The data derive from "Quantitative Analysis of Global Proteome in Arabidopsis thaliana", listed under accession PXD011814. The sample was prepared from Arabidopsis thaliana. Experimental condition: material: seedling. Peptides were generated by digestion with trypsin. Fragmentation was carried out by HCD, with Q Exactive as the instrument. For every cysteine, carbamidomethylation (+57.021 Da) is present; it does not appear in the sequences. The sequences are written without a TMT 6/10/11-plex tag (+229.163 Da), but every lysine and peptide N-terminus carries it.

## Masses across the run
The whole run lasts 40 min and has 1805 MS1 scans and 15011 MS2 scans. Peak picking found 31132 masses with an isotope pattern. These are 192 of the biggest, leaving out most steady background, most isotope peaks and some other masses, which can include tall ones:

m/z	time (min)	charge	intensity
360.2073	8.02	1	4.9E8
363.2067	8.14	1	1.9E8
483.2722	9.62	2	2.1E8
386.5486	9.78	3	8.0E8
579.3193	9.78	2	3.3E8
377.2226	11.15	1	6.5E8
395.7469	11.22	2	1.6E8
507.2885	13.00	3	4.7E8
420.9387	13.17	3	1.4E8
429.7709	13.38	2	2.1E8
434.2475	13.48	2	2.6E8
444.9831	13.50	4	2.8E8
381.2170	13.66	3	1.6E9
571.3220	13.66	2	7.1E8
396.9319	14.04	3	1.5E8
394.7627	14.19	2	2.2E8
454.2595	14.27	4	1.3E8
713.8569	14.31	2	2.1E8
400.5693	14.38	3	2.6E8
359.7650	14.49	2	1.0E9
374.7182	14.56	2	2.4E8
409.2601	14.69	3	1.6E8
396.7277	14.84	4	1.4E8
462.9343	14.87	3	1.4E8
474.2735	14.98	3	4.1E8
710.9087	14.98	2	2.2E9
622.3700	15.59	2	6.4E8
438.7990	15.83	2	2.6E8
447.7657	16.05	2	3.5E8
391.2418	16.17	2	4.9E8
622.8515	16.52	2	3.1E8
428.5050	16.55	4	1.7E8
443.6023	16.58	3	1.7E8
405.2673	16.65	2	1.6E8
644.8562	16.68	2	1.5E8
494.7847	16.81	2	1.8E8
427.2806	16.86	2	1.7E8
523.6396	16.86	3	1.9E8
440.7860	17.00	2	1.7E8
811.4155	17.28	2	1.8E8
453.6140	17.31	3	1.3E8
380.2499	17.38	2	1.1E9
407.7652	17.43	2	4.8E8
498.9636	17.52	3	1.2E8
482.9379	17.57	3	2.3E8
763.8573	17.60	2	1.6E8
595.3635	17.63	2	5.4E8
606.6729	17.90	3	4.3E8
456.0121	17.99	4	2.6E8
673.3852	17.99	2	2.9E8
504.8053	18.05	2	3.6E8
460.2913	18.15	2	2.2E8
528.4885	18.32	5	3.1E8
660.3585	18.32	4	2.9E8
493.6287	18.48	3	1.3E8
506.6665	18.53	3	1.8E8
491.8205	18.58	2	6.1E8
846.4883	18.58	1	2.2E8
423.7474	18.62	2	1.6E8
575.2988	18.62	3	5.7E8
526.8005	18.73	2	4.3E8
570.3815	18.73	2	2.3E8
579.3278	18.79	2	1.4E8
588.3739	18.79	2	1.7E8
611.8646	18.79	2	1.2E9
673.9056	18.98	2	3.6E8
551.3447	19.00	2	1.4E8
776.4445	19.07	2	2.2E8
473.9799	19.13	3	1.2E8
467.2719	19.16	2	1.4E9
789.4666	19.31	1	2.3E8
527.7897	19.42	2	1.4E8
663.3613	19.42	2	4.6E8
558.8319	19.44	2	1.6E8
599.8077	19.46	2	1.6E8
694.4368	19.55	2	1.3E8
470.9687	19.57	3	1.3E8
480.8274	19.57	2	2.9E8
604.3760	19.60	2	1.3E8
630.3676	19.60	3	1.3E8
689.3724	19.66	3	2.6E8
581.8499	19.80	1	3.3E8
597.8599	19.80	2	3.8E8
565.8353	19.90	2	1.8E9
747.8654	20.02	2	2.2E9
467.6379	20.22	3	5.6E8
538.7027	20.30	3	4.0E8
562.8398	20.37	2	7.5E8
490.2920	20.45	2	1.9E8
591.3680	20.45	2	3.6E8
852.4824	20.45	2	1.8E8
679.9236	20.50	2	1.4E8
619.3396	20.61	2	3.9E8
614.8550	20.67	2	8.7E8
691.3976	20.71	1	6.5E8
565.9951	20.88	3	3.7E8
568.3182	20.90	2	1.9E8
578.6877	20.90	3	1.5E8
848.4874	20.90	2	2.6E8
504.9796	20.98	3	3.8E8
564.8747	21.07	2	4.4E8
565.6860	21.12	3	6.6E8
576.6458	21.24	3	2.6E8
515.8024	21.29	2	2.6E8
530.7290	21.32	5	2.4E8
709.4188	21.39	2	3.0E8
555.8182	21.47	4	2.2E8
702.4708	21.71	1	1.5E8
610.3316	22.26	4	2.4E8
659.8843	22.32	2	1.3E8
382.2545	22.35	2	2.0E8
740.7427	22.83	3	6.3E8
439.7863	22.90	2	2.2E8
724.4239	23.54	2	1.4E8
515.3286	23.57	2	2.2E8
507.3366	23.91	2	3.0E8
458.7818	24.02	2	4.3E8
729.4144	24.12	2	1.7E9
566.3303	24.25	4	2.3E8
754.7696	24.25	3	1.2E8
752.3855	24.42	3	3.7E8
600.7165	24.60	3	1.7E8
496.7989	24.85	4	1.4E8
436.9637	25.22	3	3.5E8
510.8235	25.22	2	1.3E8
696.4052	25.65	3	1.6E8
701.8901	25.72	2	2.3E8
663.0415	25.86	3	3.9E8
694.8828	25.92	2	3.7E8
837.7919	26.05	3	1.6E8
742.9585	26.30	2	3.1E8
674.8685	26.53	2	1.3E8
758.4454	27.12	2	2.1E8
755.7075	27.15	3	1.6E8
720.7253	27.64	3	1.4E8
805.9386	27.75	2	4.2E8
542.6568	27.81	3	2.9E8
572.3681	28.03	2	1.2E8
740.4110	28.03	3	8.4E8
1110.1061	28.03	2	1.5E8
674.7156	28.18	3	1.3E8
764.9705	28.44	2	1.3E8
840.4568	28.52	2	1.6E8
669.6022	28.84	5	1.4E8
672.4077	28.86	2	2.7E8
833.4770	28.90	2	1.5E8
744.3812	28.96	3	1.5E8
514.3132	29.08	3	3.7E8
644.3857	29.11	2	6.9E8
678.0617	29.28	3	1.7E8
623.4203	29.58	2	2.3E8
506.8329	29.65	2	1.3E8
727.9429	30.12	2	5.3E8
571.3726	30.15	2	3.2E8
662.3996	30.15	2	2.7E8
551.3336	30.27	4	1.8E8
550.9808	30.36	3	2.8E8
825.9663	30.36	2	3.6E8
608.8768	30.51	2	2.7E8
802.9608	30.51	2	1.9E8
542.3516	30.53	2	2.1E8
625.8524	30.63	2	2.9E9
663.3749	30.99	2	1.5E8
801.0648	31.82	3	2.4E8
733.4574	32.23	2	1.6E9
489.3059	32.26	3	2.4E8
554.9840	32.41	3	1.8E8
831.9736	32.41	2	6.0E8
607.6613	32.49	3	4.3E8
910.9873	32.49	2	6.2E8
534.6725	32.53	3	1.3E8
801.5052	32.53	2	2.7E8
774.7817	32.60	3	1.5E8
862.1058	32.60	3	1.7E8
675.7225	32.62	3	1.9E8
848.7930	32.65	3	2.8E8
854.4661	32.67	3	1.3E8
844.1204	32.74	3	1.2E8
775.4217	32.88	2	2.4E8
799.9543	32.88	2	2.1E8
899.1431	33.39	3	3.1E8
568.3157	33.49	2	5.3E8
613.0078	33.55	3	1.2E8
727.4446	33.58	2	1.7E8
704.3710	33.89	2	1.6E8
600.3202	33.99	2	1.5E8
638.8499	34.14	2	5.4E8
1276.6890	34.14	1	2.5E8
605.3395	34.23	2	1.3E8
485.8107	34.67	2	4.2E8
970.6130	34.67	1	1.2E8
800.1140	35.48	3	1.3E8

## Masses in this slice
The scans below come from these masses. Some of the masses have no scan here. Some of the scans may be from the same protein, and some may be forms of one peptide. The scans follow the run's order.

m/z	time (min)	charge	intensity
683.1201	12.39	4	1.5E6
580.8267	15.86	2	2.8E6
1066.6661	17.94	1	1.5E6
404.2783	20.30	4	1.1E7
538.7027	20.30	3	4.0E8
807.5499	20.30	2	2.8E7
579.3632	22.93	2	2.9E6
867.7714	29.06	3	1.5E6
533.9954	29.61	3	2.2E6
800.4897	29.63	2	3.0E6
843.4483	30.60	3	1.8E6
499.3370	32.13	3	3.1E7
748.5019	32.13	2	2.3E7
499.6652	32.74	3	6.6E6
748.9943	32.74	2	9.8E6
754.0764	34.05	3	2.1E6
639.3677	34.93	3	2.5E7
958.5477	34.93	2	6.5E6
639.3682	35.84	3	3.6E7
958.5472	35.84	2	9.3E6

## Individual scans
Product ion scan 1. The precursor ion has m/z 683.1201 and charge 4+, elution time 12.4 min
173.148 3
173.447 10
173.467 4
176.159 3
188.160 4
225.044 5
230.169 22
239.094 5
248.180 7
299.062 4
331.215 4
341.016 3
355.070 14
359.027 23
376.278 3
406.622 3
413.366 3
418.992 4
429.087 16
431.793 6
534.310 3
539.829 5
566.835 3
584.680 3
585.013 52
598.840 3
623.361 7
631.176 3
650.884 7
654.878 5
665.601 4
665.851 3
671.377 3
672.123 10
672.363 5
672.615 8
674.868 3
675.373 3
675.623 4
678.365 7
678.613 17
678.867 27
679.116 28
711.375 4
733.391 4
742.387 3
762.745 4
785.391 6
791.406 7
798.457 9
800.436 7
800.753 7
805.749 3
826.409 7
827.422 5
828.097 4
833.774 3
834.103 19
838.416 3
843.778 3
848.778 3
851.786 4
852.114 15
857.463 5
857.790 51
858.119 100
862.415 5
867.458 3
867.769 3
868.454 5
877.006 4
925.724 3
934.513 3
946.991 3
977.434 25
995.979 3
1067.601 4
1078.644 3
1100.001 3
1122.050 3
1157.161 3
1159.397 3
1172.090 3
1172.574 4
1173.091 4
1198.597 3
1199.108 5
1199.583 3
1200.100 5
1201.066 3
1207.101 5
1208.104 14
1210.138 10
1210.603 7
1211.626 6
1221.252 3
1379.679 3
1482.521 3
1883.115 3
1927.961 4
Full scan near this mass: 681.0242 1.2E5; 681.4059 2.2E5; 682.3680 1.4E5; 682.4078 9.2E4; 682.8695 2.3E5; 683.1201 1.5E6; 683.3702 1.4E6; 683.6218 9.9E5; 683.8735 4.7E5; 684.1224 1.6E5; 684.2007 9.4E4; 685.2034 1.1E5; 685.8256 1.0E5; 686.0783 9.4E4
Top hit: TNSNSEDSKTESEKEK - likely
Peak assignments: tag ion 230.169, b1 331.215, y1 376.278, y3^2 431.793, y5^2 539.829, y9^3 585.013, y10^3 623.361, y7^2 654.878, prec-H2O^4 678.613, prec-NH3^4 678.867, prec-NH3^4 isotope 679.116, b9^2 711.375, y13^3 733.391, b14^3 742.387, b15^3 785.391, y15^3 800.436, b11^2 826.409, b6 862.415, y9^2 877.006, b7 977.434, y5 1078.644

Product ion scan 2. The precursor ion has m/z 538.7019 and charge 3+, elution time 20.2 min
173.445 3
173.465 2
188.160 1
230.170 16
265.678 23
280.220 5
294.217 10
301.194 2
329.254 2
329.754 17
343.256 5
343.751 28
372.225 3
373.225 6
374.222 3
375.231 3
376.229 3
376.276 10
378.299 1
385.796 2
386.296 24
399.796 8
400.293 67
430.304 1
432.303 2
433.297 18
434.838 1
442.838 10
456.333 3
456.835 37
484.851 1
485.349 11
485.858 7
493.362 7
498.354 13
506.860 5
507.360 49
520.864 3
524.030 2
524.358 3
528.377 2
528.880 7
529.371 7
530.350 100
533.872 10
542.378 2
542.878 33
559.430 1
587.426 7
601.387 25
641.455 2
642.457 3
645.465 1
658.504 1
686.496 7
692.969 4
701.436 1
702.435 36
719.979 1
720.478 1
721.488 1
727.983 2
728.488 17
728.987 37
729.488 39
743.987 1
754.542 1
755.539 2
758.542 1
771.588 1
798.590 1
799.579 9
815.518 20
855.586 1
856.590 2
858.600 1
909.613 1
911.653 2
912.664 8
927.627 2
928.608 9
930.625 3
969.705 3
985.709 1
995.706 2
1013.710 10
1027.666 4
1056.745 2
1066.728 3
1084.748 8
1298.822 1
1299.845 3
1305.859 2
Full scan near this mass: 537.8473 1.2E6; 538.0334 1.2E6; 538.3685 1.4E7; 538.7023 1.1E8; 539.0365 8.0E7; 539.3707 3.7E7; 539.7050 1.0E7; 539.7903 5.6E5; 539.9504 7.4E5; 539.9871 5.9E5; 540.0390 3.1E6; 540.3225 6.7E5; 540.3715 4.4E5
Top hit: KVIITAPGK - possible; KVLITAPGK - possible
These differ only by I and L, which have the same mass.
Peak assignments, taking the likeliest candidate: tag ion 230.170, y3^2 265.678, b1^2 294.217, y4^2 301.194, b2^2 343.751, y1 376.276, b3^2 400.293, y2 433.297, b4^2 456.835, b5-H2O^2 498.354, b5^2 507.360, y3 530.350, b6-H2O^2 533.872, b6^2 542.878, a1 559.430, b1 587.426, y4 601.387, a2 658.504, b2 686.496, y5 702.435, a3 771.588, b3 799.579, y6 815.518, b4 912.664, y7 928.608, b5-H2O 995.706, b5 1013.710, y8 1027.666, b6-H2O 1066.728, b6 1084.748

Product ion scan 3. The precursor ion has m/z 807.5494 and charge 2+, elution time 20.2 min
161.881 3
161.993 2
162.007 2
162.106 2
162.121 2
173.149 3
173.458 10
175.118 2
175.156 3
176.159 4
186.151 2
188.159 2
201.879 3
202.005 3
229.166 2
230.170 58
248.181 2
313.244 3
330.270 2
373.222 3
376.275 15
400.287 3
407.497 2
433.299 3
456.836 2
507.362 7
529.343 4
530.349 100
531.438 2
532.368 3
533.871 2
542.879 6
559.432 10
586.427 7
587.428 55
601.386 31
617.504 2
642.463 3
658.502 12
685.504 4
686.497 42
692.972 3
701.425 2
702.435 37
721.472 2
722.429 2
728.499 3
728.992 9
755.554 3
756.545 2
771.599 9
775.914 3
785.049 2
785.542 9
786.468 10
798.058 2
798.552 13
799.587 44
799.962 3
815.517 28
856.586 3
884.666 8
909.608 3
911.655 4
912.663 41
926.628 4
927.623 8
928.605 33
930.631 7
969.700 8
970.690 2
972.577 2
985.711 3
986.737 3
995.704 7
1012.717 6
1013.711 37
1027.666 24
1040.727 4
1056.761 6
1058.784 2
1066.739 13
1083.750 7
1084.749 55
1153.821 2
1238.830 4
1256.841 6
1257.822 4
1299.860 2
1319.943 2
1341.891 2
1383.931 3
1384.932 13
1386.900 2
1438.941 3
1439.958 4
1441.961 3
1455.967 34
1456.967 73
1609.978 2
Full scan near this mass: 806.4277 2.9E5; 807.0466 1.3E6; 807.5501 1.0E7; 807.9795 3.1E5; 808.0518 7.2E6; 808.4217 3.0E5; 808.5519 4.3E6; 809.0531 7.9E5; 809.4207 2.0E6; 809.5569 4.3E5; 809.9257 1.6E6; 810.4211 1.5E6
Top hit: KVIITAPGK - possible; KVLITAPGK - possible
These differ only by I and L, which have the same mass.
Peak assignments, taking the likeliest candidate: tag ion 230.170, y1 376.275, y2 433.299, b4^2 456.836, b5^2 507.362, y3 530.349, b6-H2O^2 533.871, b6^2 542.879, a1 559.432, b1 587.428, y4 601.386, a2 658.502, b2 686.497, y5 702.435, prec-H2O^2 798.552, b3 799.587, y6 815.517, a4 884.666, b4 912.663, y7 928.605, a5 985.711, b5-H2O 995.704, b5 1013.711, y8 1027.666, a6 1056.761, b6-H2O 1066.739, b6 1084.749, b8 1238.830

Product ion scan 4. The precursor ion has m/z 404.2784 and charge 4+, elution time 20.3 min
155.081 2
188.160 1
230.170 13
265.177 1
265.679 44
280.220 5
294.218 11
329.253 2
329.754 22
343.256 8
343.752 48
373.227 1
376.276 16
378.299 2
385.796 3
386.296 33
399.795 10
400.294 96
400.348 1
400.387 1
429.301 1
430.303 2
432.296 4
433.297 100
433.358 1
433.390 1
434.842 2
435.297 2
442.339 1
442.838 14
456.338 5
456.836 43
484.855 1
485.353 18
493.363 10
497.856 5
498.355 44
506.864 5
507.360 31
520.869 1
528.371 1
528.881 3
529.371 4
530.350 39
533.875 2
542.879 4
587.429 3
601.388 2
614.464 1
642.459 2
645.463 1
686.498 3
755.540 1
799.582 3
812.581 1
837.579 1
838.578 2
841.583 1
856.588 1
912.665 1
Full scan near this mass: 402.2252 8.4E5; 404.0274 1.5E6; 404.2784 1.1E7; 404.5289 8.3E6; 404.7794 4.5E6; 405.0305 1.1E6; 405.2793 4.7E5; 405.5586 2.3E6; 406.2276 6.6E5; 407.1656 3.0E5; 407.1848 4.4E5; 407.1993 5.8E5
Top hit: KVIITAPGK - possible; KVLITAPGK - possible
These differ only by I and L, which have the same mass.
Peak assignments, taking the likeliest candidate: int. PG 155.081, tag ion 230.170, y3^2 265.679, b1^2 294.218, b2^2 343.752, y1 376.276, b3^2 400.294, y2 433.297, b4^2 456.836, b5-H2O^2 498.355, b5^2 507.360, y3 530.350, b6-H2O^2 533.875, b6^2 542.879, b1 587.429, y4 601.388, b2 686.498, b3 799.582, b4 912.665

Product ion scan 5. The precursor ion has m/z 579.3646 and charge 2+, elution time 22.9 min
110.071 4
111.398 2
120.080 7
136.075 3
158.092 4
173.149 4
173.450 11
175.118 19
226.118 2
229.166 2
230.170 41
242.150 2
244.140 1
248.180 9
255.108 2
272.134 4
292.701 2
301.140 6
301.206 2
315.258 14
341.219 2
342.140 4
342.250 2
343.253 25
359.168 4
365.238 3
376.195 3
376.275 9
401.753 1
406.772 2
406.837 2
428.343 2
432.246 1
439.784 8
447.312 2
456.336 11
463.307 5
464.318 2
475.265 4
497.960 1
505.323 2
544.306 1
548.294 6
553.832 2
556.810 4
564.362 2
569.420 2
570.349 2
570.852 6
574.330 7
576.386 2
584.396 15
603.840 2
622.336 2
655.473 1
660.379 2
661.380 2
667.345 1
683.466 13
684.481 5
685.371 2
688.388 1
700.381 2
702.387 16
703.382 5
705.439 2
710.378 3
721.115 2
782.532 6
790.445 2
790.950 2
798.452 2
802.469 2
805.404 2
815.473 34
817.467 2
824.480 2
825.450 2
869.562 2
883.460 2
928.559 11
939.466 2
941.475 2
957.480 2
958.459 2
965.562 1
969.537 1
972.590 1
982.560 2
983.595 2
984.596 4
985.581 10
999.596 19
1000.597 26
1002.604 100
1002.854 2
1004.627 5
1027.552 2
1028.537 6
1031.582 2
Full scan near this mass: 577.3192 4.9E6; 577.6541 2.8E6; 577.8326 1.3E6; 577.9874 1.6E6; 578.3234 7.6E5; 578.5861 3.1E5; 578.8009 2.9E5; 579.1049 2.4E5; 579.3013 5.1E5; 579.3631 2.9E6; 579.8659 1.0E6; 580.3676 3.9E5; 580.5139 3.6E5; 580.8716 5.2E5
Top hit: IIQVVSNR - confident
Peak assignments: y1-NH3 158.092, y1 175.118, tag ion 230.170, y2-NH3 272.134, a1 315.258, int. IQV 341.219, b1 343.253, y3-NH3 359.168, y3 376.195, a2 428.343, b2 456.336, y4 475.265, prec-NH3^2 570.852, y5 574.330, b3 584.396, a4 655.473, b4 683.466, y6-NH3 685.371, y6 702.387, b5 782.532, y7-NH3 798.452, y7 815.473, b6 869.562, b7 983.595

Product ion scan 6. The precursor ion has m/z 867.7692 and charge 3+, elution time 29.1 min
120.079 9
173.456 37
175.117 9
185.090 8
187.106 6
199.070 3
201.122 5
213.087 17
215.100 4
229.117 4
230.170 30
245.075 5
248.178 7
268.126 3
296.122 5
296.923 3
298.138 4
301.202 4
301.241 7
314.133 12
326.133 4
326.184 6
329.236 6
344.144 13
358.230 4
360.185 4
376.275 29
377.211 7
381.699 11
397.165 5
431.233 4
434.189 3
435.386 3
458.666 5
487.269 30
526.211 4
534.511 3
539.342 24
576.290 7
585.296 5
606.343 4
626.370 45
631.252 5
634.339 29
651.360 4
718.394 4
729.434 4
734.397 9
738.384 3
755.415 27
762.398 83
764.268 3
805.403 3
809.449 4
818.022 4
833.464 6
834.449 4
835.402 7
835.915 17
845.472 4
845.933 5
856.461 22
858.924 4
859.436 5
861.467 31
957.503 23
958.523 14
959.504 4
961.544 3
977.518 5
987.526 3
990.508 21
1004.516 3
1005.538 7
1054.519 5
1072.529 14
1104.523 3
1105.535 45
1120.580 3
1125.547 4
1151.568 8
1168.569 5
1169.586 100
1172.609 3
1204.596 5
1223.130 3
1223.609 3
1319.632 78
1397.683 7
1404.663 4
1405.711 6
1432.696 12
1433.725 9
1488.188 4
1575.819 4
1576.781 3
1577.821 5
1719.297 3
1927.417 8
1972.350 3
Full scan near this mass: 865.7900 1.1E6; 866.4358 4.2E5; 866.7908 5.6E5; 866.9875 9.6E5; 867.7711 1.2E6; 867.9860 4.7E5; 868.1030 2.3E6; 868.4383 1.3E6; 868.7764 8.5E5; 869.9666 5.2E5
Top hit: AGEFQVEDVDIPDTTESYK - confident
Peak assignments: F immonium 120.079, int. PD-CO 185.090, int. DV-CO 187.106, int. VE-CO 201.122, int. PD 213.087, int. DV 215.100, int. VE 229.117, tag ion 230.170, int. ED 245.075, int. PDT-H2O 296.122, b1 301.202, int. PDT 314.133, int. VED-H2O 326.133, int. VED 344.144, b2 358.230, y1 376.275, b3 487.269, y2 539.342, y8-H2O^2 576.290, y8^2 585.296, a4 606.343, y3 626.370, int. PDTTES 631.252, b4 634.339, a5 734.397, y4-NH3 738.384, y4 755.415, b5 762.398, y5 856.461, b6 861.467, y6 957.503, b7 990.508, y7-H2O 1054.519, y7 1072.529, b8 1105.535, y8-H2O 1151.568, y8 1169.586, b9 1204.596, b10 1319.632, y10 1397.683, b11 1432.696

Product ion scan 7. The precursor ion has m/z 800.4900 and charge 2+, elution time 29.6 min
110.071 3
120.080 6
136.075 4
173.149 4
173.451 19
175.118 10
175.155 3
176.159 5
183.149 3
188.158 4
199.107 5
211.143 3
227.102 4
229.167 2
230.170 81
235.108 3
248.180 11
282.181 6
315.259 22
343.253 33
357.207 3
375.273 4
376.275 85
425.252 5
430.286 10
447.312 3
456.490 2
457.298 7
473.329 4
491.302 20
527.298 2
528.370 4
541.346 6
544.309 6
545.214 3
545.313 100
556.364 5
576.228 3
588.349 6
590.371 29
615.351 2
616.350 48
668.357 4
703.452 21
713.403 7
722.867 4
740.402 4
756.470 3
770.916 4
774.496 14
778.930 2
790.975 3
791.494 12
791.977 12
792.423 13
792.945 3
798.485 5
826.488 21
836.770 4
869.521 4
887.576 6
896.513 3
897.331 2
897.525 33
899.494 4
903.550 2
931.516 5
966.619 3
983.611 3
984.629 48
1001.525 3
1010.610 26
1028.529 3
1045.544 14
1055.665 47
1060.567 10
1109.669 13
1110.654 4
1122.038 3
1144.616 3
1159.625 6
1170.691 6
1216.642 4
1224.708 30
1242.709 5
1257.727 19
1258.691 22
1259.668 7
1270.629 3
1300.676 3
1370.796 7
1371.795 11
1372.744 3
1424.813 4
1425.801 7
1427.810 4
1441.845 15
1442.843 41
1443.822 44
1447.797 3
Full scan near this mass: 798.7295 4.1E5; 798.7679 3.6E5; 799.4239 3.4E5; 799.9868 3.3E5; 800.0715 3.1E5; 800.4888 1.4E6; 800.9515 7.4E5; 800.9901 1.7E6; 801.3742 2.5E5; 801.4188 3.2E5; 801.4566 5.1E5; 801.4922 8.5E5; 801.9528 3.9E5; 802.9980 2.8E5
Top hit: LSDAPLAIVDK - confident
Peak assignments: int. PL-CO 183.149, int. PL 211.143, tag ion 230.170, int. APL 282.181, a1 315.259, b1 343.253, y1 376.275, b2 430.286, y2 491.302, b3-H2O 527.298, b3 545.313, y3 590.371, b4 616.350, y4 703.452, b5 713.403, y5 774.496, prec-NH3^2 791.977, b6 826.488, y6 887.576, b7 897.525, y7-H2O 966.619, y7 984.629, b8 1010.610, y8 1055.665, b9 1109.669, y9 1170.691, b10 1224.708, y10 1257.727

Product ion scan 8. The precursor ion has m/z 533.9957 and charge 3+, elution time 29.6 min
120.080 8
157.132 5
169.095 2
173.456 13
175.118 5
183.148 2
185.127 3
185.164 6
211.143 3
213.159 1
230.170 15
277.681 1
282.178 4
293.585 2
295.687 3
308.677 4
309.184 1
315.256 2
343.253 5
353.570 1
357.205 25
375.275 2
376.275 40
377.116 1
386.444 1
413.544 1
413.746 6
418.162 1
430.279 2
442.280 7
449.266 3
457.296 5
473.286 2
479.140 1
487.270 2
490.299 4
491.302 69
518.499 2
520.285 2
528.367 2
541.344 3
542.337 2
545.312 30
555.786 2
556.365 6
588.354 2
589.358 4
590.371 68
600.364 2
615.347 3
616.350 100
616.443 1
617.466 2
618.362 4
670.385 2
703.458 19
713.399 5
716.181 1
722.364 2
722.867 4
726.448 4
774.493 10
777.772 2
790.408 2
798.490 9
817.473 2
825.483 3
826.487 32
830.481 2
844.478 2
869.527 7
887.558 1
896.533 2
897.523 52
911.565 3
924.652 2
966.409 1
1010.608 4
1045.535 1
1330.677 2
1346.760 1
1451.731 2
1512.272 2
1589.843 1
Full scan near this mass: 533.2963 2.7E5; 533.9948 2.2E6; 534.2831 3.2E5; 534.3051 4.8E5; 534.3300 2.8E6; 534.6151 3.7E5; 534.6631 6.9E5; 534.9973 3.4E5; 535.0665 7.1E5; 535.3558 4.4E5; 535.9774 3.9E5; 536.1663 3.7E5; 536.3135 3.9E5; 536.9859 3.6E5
The same neutral mass as scan 7, at another charge and at about the same time. Recurring here: scan 7's b6, b7, b8, y1, y2, y3, y4 and y5.
Top hit: LSDAPLAIVDK - confident
Peak assignments: int. LA-CO 157.132, int. PL-CO 183.148, int. LA 185.127, int. IV-CO 185.164, int. PL 211.143, int. IV 213.159, tag ion 230.170, int. APL 282.178, y3^2 295.687, a1 315.256, b1 343.253, y1 376.275, y2-H2O 473.286, y2 491.302, b3 545.312, a4 588.354, y3 590.371, b4 616.350, y4 703.458, b5 713.399, y5 774.493, a6 798.490, b6 826.487, a7 869.527, b7 897.523, b8 1010.608

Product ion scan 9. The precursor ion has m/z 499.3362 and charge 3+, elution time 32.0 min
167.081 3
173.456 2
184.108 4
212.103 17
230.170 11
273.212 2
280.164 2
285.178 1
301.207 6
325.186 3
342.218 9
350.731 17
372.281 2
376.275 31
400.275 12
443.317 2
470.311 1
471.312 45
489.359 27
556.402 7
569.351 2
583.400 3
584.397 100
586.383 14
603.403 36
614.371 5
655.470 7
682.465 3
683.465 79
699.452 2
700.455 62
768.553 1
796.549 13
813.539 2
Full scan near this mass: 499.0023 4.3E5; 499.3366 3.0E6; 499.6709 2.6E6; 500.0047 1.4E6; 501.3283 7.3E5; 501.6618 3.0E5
Top hit: AVALVLPNLK - confident
Peak assignments: int. PN-CO 184.108, int. PN 212.103, tag ion 230.170, a1 273.212, b1 301.207, int. LPN 325.186, y4-NH3^2 342.218, y4^2 350.731, a2 372.281, y1 376.275, b2 400.275, a3 443.317, b3 471.312, y2 489.359, a4 556.402, b4 584.397, y3 603.403, a5 655.470, b5 683.465, y4 700.455, a6 768.553, b6 796.549, y5 813.539

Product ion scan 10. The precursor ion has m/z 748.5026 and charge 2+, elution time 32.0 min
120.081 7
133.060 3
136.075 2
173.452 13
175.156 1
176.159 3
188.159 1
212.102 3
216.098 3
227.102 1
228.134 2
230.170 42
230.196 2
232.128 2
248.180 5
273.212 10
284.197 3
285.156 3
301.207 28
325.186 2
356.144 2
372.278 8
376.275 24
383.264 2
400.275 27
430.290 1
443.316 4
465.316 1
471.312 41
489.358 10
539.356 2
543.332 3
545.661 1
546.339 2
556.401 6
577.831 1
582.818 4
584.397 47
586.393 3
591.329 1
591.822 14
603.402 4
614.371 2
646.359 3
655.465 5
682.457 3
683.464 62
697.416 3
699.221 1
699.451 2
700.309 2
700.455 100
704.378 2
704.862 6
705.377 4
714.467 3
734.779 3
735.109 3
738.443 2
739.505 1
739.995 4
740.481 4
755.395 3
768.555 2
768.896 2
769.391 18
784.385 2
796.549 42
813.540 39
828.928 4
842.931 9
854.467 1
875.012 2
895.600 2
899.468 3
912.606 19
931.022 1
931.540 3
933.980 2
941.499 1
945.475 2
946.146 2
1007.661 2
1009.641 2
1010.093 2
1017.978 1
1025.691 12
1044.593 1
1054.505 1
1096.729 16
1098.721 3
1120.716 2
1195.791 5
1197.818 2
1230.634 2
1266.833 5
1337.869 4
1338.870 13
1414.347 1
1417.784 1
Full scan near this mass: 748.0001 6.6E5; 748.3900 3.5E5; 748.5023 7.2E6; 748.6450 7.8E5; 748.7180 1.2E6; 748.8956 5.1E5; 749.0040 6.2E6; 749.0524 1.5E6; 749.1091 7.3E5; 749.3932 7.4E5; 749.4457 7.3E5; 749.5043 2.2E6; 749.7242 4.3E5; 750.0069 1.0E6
Same neutral mass as scan 9, in a different charge state and at about the same time. The peaks in common include that scan's b4, b5, b6, y1, y2, y3, y4 and y5.
Top hit: AVALVLPNLK - confident
Peak assignments: int. PN 212.102, int. NL 228.134, tag ion 230.170, a1 273.212, int. VAL 284.197, b1 301.207, int. LPN 325.186, a2 372.278, y1 376.275, int. VALV 383.264, b2 400.275, a3 443.316, b3 471.312, y2 489.358, a4 556.401, b4 584.397, y3 603.402, a5 655.465, b5 683.464, y4 700.455, prec-NH3^2 739.995, a6 768.555, b6 796.549, y5 813.540, y6 912.606, y7 1025.691, y8 1096.729, y9 1195.791

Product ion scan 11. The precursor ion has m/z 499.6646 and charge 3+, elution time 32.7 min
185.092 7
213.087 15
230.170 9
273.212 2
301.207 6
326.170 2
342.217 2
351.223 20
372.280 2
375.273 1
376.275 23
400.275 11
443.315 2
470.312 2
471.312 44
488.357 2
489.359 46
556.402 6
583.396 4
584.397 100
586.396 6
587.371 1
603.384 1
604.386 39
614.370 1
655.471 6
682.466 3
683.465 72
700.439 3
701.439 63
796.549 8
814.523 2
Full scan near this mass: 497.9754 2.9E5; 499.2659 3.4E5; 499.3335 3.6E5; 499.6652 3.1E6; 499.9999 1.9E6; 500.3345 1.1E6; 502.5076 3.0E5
Compared with scan 10, this peptide measures about 0.98 Da heavier. Recurring here: that scan's b1, b2, b3, b4, b5, b6, y1 and y2. Moved by the same mass: scan 10's y3 to 604.386, y4 to 701.439, y5 to 814.523.
Top hit: AVALVLPN[Deamidated]LK - confident
Peak assignments: int. PN[Deamidated]-CO 185.092, int. PN[Deamidated] 213.087, tag ion 230.170, a1 273.212, b1 301.207, int. LPN[Deamidated] 326.170, y4^2 351.223, a2 372.280, y1 376.275, b2 400.275, a3 443.315, b3 471.312, y2 489.359, a4 556.402, b4 584.397, y3 604.386, a5 655.471, b5 683.465, y4 701.439, b6 796.549, y5 814.523

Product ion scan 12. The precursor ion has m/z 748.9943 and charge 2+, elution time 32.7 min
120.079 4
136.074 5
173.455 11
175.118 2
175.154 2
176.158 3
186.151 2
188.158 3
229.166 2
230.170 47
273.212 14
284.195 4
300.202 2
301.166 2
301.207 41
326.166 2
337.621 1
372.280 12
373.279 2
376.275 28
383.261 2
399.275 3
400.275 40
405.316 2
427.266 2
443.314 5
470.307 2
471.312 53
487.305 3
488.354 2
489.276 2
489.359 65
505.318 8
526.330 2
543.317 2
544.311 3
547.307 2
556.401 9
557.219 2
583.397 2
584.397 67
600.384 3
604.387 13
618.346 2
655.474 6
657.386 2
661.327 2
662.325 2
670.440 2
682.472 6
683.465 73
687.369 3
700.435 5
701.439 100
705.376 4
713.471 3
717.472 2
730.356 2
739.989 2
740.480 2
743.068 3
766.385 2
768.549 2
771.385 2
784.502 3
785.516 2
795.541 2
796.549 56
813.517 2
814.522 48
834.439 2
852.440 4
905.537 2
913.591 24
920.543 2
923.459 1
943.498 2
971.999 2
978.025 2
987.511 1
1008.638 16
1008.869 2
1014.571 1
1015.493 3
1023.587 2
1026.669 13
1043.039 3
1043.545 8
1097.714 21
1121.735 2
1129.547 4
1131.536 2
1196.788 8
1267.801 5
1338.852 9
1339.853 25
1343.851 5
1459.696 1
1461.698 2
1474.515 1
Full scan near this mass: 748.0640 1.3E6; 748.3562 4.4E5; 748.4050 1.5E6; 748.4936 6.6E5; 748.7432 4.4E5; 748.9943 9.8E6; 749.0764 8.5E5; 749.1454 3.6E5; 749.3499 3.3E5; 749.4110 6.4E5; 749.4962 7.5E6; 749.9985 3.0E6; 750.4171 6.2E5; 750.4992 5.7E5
Same neutral mass as scan 11, at another charge and at about the same time. Recurring here: that scan's b4, b5, b6, y1, y2, y3, y4 and y5.
Top hit: AVALVLPN[Deamidated]LK - confident
Peak assignments: tag ion 230.170, a1 273.212, int. VAL 284.195, b1 301.207, a2 372.280, y1 376.275, b2 400.275, a3 443.314, b3 471.312, y2 489.359, a4 556.401, b4 584.397, y3 604.387, a5 655.474, b5 683.465, y4 701.439, prec-H2O^2 739.989, prec-NH3^2 740.480, a6 768.549, b6 796.549, y5 814.522, y6 913.591, y7 1026.669, y8 1097.714, y9 1196.788

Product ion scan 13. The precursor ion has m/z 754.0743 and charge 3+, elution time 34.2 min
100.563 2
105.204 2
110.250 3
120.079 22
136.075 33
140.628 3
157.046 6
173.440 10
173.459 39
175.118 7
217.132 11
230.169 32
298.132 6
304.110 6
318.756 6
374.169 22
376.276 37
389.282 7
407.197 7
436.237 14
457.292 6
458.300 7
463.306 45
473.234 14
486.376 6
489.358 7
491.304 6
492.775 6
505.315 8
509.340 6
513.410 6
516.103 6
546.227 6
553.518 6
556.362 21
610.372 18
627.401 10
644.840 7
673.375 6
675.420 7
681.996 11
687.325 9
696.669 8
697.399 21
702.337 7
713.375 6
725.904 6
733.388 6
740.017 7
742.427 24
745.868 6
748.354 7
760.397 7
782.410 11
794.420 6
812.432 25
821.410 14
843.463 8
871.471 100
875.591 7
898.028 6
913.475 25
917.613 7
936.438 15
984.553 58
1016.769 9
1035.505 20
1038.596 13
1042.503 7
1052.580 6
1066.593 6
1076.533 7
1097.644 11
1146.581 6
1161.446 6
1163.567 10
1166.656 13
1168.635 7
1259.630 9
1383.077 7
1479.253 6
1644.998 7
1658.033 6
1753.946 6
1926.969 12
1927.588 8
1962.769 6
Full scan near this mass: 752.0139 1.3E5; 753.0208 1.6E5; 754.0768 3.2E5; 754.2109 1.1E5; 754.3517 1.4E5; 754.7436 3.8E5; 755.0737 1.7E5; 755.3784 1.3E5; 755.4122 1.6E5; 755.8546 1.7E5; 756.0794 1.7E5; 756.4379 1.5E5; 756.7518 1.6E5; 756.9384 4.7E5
Top hit: QVVADELLSYTDSFSK - confident
Peak assignments: F immonium 120.079, Y immonium 136.075, tag ion 230.169, int. TDS 304.110, y1 376.276, b2 457.292, y2 463.306, b3 556.362, y3 610.372, b4 627.401, y4 697.399, b5 742.427, y5-H2O 794.420, y5 812.432, b6 871.471, y6 913.475, b7 984.553, y7 1076.533, b8 1097.644, y8 1163.567, b9-H2O 1166.656, y9-NH3 1259.630

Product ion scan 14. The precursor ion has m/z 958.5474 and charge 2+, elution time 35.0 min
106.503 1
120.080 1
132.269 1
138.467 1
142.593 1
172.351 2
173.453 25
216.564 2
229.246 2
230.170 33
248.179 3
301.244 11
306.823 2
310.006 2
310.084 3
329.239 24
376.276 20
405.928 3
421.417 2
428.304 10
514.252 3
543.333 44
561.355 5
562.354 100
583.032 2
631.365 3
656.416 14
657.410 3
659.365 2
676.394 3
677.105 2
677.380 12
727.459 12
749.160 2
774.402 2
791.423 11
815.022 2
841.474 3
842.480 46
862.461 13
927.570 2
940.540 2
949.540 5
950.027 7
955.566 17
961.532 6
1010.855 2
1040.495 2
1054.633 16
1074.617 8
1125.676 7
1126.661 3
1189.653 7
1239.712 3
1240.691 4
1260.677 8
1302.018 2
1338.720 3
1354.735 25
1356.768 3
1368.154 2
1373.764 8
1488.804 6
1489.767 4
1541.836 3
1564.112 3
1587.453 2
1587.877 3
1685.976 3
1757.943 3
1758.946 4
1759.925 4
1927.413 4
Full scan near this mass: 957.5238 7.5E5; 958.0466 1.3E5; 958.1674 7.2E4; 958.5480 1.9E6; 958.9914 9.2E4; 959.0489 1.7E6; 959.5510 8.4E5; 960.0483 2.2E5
Top hit: VVDLADIVANN[Deamidated]WK - probable
Peak assignments: tag ion 230.170, a1 301.244, b1 329.239, y1 376.276, b2 428.304, b3 543.333, y2 562.354, b4 656.416, y3 677.380, b5 727.459, y4-NH3 774.402, y4 791.423, b6 842.480, y5 862.461, a7 927.570, prec-H2O^2 949.540, prec-NH3^2 950.027, b7 955.566, y6 961.532, b8 1054.633, y7 1074.617, b9 1125.676, y8 1189.653, b10 1239.712, y9 1260.677, b11 1354.735, y10 1373.764, y11 1488.804, y12 1587.877

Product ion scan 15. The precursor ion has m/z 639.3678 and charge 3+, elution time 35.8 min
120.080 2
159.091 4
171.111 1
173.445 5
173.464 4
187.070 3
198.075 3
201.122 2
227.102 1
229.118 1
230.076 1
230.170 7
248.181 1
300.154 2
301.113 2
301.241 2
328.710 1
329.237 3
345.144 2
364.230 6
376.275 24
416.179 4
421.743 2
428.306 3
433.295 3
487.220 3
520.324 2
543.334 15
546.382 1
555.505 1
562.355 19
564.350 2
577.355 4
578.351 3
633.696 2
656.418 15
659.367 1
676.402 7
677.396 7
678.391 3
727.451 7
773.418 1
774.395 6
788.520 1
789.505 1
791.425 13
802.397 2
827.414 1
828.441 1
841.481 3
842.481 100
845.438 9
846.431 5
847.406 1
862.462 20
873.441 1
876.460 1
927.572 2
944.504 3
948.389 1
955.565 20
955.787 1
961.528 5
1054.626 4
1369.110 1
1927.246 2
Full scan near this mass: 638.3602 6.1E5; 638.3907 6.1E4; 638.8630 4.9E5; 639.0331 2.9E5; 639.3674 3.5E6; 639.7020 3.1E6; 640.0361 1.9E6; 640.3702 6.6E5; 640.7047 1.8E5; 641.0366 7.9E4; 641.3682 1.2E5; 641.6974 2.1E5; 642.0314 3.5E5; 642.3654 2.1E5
Same neutral mass as scan 14, at another charge. A modification may sit on another residue here, which would move the fragments between the two sites. Shared peaks include that scan's b6, b7, b8, y1, y2, y4, y5 and y6.
Top hit: VVDLADIVAN[Deamidated]NWK - probable
Peak assignments: W immonium 159.091, int. VA 171.111, int. AD 187.070, int. DL-CO 201.122, int. DL 229.118, int. N[Deamidated]N 230.076, tag ion 230.170, int. DLA 300.154, int. AN[Deamidated]N 301.113, a1 301.241, b1 329.237, y1 376.275, b2 428.306, b3 543.334, y2 562.355, prec-NH3^3 633.696, b4 656.418, y3-NH3 659.367, y3 676.402, b5 727.451, y4-H2O 773.418, y4-NH3 774.395, y4 791.425, b6 842.481, y5-NH3 845.438, y5 862.462, a7 927.572, y6-NH3 944.504, b7 955.565, y6 961.528, b8 1054.626

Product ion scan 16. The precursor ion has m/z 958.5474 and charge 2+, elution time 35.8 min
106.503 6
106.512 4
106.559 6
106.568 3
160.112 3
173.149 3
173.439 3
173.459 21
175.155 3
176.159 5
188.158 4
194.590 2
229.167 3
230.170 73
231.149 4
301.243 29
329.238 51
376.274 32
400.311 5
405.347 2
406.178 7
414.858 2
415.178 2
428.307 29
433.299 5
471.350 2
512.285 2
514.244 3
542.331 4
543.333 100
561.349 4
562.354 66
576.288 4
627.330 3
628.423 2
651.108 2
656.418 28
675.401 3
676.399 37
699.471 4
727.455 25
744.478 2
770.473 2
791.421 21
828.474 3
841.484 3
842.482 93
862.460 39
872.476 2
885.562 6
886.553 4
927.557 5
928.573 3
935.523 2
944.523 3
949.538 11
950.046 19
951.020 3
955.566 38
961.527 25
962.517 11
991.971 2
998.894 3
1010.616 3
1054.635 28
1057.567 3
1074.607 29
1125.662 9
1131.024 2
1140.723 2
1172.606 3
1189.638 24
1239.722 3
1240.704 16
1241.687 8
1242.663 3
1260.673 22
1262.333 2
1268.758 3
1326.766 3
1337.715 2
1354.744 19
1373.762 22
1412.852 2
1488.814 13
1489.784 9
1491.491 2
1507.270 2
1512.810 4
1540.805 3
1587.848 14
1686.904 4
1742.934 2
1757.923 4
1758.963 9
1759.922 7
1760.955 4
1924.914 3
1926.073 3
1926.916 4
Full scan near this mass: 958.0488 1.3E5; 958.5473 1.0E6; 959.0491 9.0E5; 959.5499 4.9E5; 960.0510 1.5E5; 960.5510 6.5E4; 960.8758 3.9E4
The same precursor as scan 14. A modification may sit on another residue here, which would move the fragments between the two sites. The peaks in common include scan 14's y4, y5, y6, y7, y8, y9, y10 and y12.
Top hit: VVDLADIVAN[Deamidated]NWK - confident
Peak assignments: tag ion 230.170, a1 301.243, b1 329.238, y1 376.274, a2 400.311, b2 428.307, b3 543.333, y2 562.354, a4 628.423, b4 656.418, y3 676.399, b5 727.455, y4 791.421, b6 842.482, y5 862.460, prec-H2O^2 949.538, prec-NH3^2 950.046, b7 955.566, y6 961.527, b8 1054.635, y7 1074.607, b9 1125.662, y8-NH3 1172.606, y8 1189.638, b10 1240.704, y9-H2O 1242.663, y9 1260.673, b11-NH3 1337.715, b11 1354.744, y10 1373.762, b12 1540.805, y12 1587.848

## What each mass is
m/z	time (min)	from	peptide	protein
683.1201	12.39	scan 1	TNSNSEDSKTESEKEK (uncertain)	ARP4, if the peptide is right
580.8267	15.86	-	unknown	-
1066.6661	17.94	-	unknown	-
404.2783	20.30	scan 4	KVIITAPGK (I or L uncertain)	GAPA1 (or a close relative)
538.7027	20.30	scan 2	KVIITAPGK (I or L uncertain)	GAPA1 (or a close relative)
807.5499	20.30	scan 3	KVIITAPGK (I or L uncertain)	GAPA1 (or a close relative)
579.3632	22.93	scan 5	IIQVVSNR	GAPA1
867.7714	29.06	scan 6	AGEFQVEDVDIPDTTESYK	ARP4
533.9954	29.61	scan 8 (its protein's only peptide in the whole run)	LSDAPLAIVDK	PRS5 (or a close relative) (rests on one peptide)
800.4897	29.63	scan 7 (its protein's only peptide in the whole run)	LSDAPLAIVDK	PRS5 (or a close relative) (rests on one peptide)
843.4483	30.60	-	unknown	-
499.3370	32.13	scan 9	AVALVLPNLK	GAPA1 (or a close relative)
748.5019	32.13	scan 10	AVALVLPNLK	GAPA1 (or a close relative)
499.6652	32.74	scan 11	AVALVLPN[Deamidated]LK	GAPA1 (or a close relative)
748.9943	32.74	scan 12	AVALVLPN[Deamidated]LK	GAPA1 (or a close relative)
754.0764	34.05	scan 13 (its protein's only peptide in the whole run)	QVVADELLSYTDSFSK	hypothetical protein (A0A7G2ET13) (rests on one peptide)
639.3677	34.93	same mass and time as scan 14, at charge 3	VVDLADIVANN[Deamidated]WK	GAPA1 (or a close relative)
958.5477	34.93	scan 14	VVDLADIVANN[Deamidated]WK	GAPA1 (or a close relative)
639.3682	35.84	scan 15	VVDLADIVAN[Deamidated]NWK	GAPA1 (or a close relative)
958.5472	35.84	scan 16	VVDLADIVAN[Deamidated]NWK	GAPA1 (or a close relative)

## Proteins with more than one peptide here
- Scans 2, 3, 4, 5, 9, 10, 11, 12, 14, 15 and 16: 4 peptides of Glyceraldehyde-3-phosphate dehydrogenase GAPA1, chloroplastic (GAPA1, P25856). These scans cover residues 133-140, 178-186, 276-285 and 384-396 of its 396 residues. 3 of the peptides could also come from a close relative.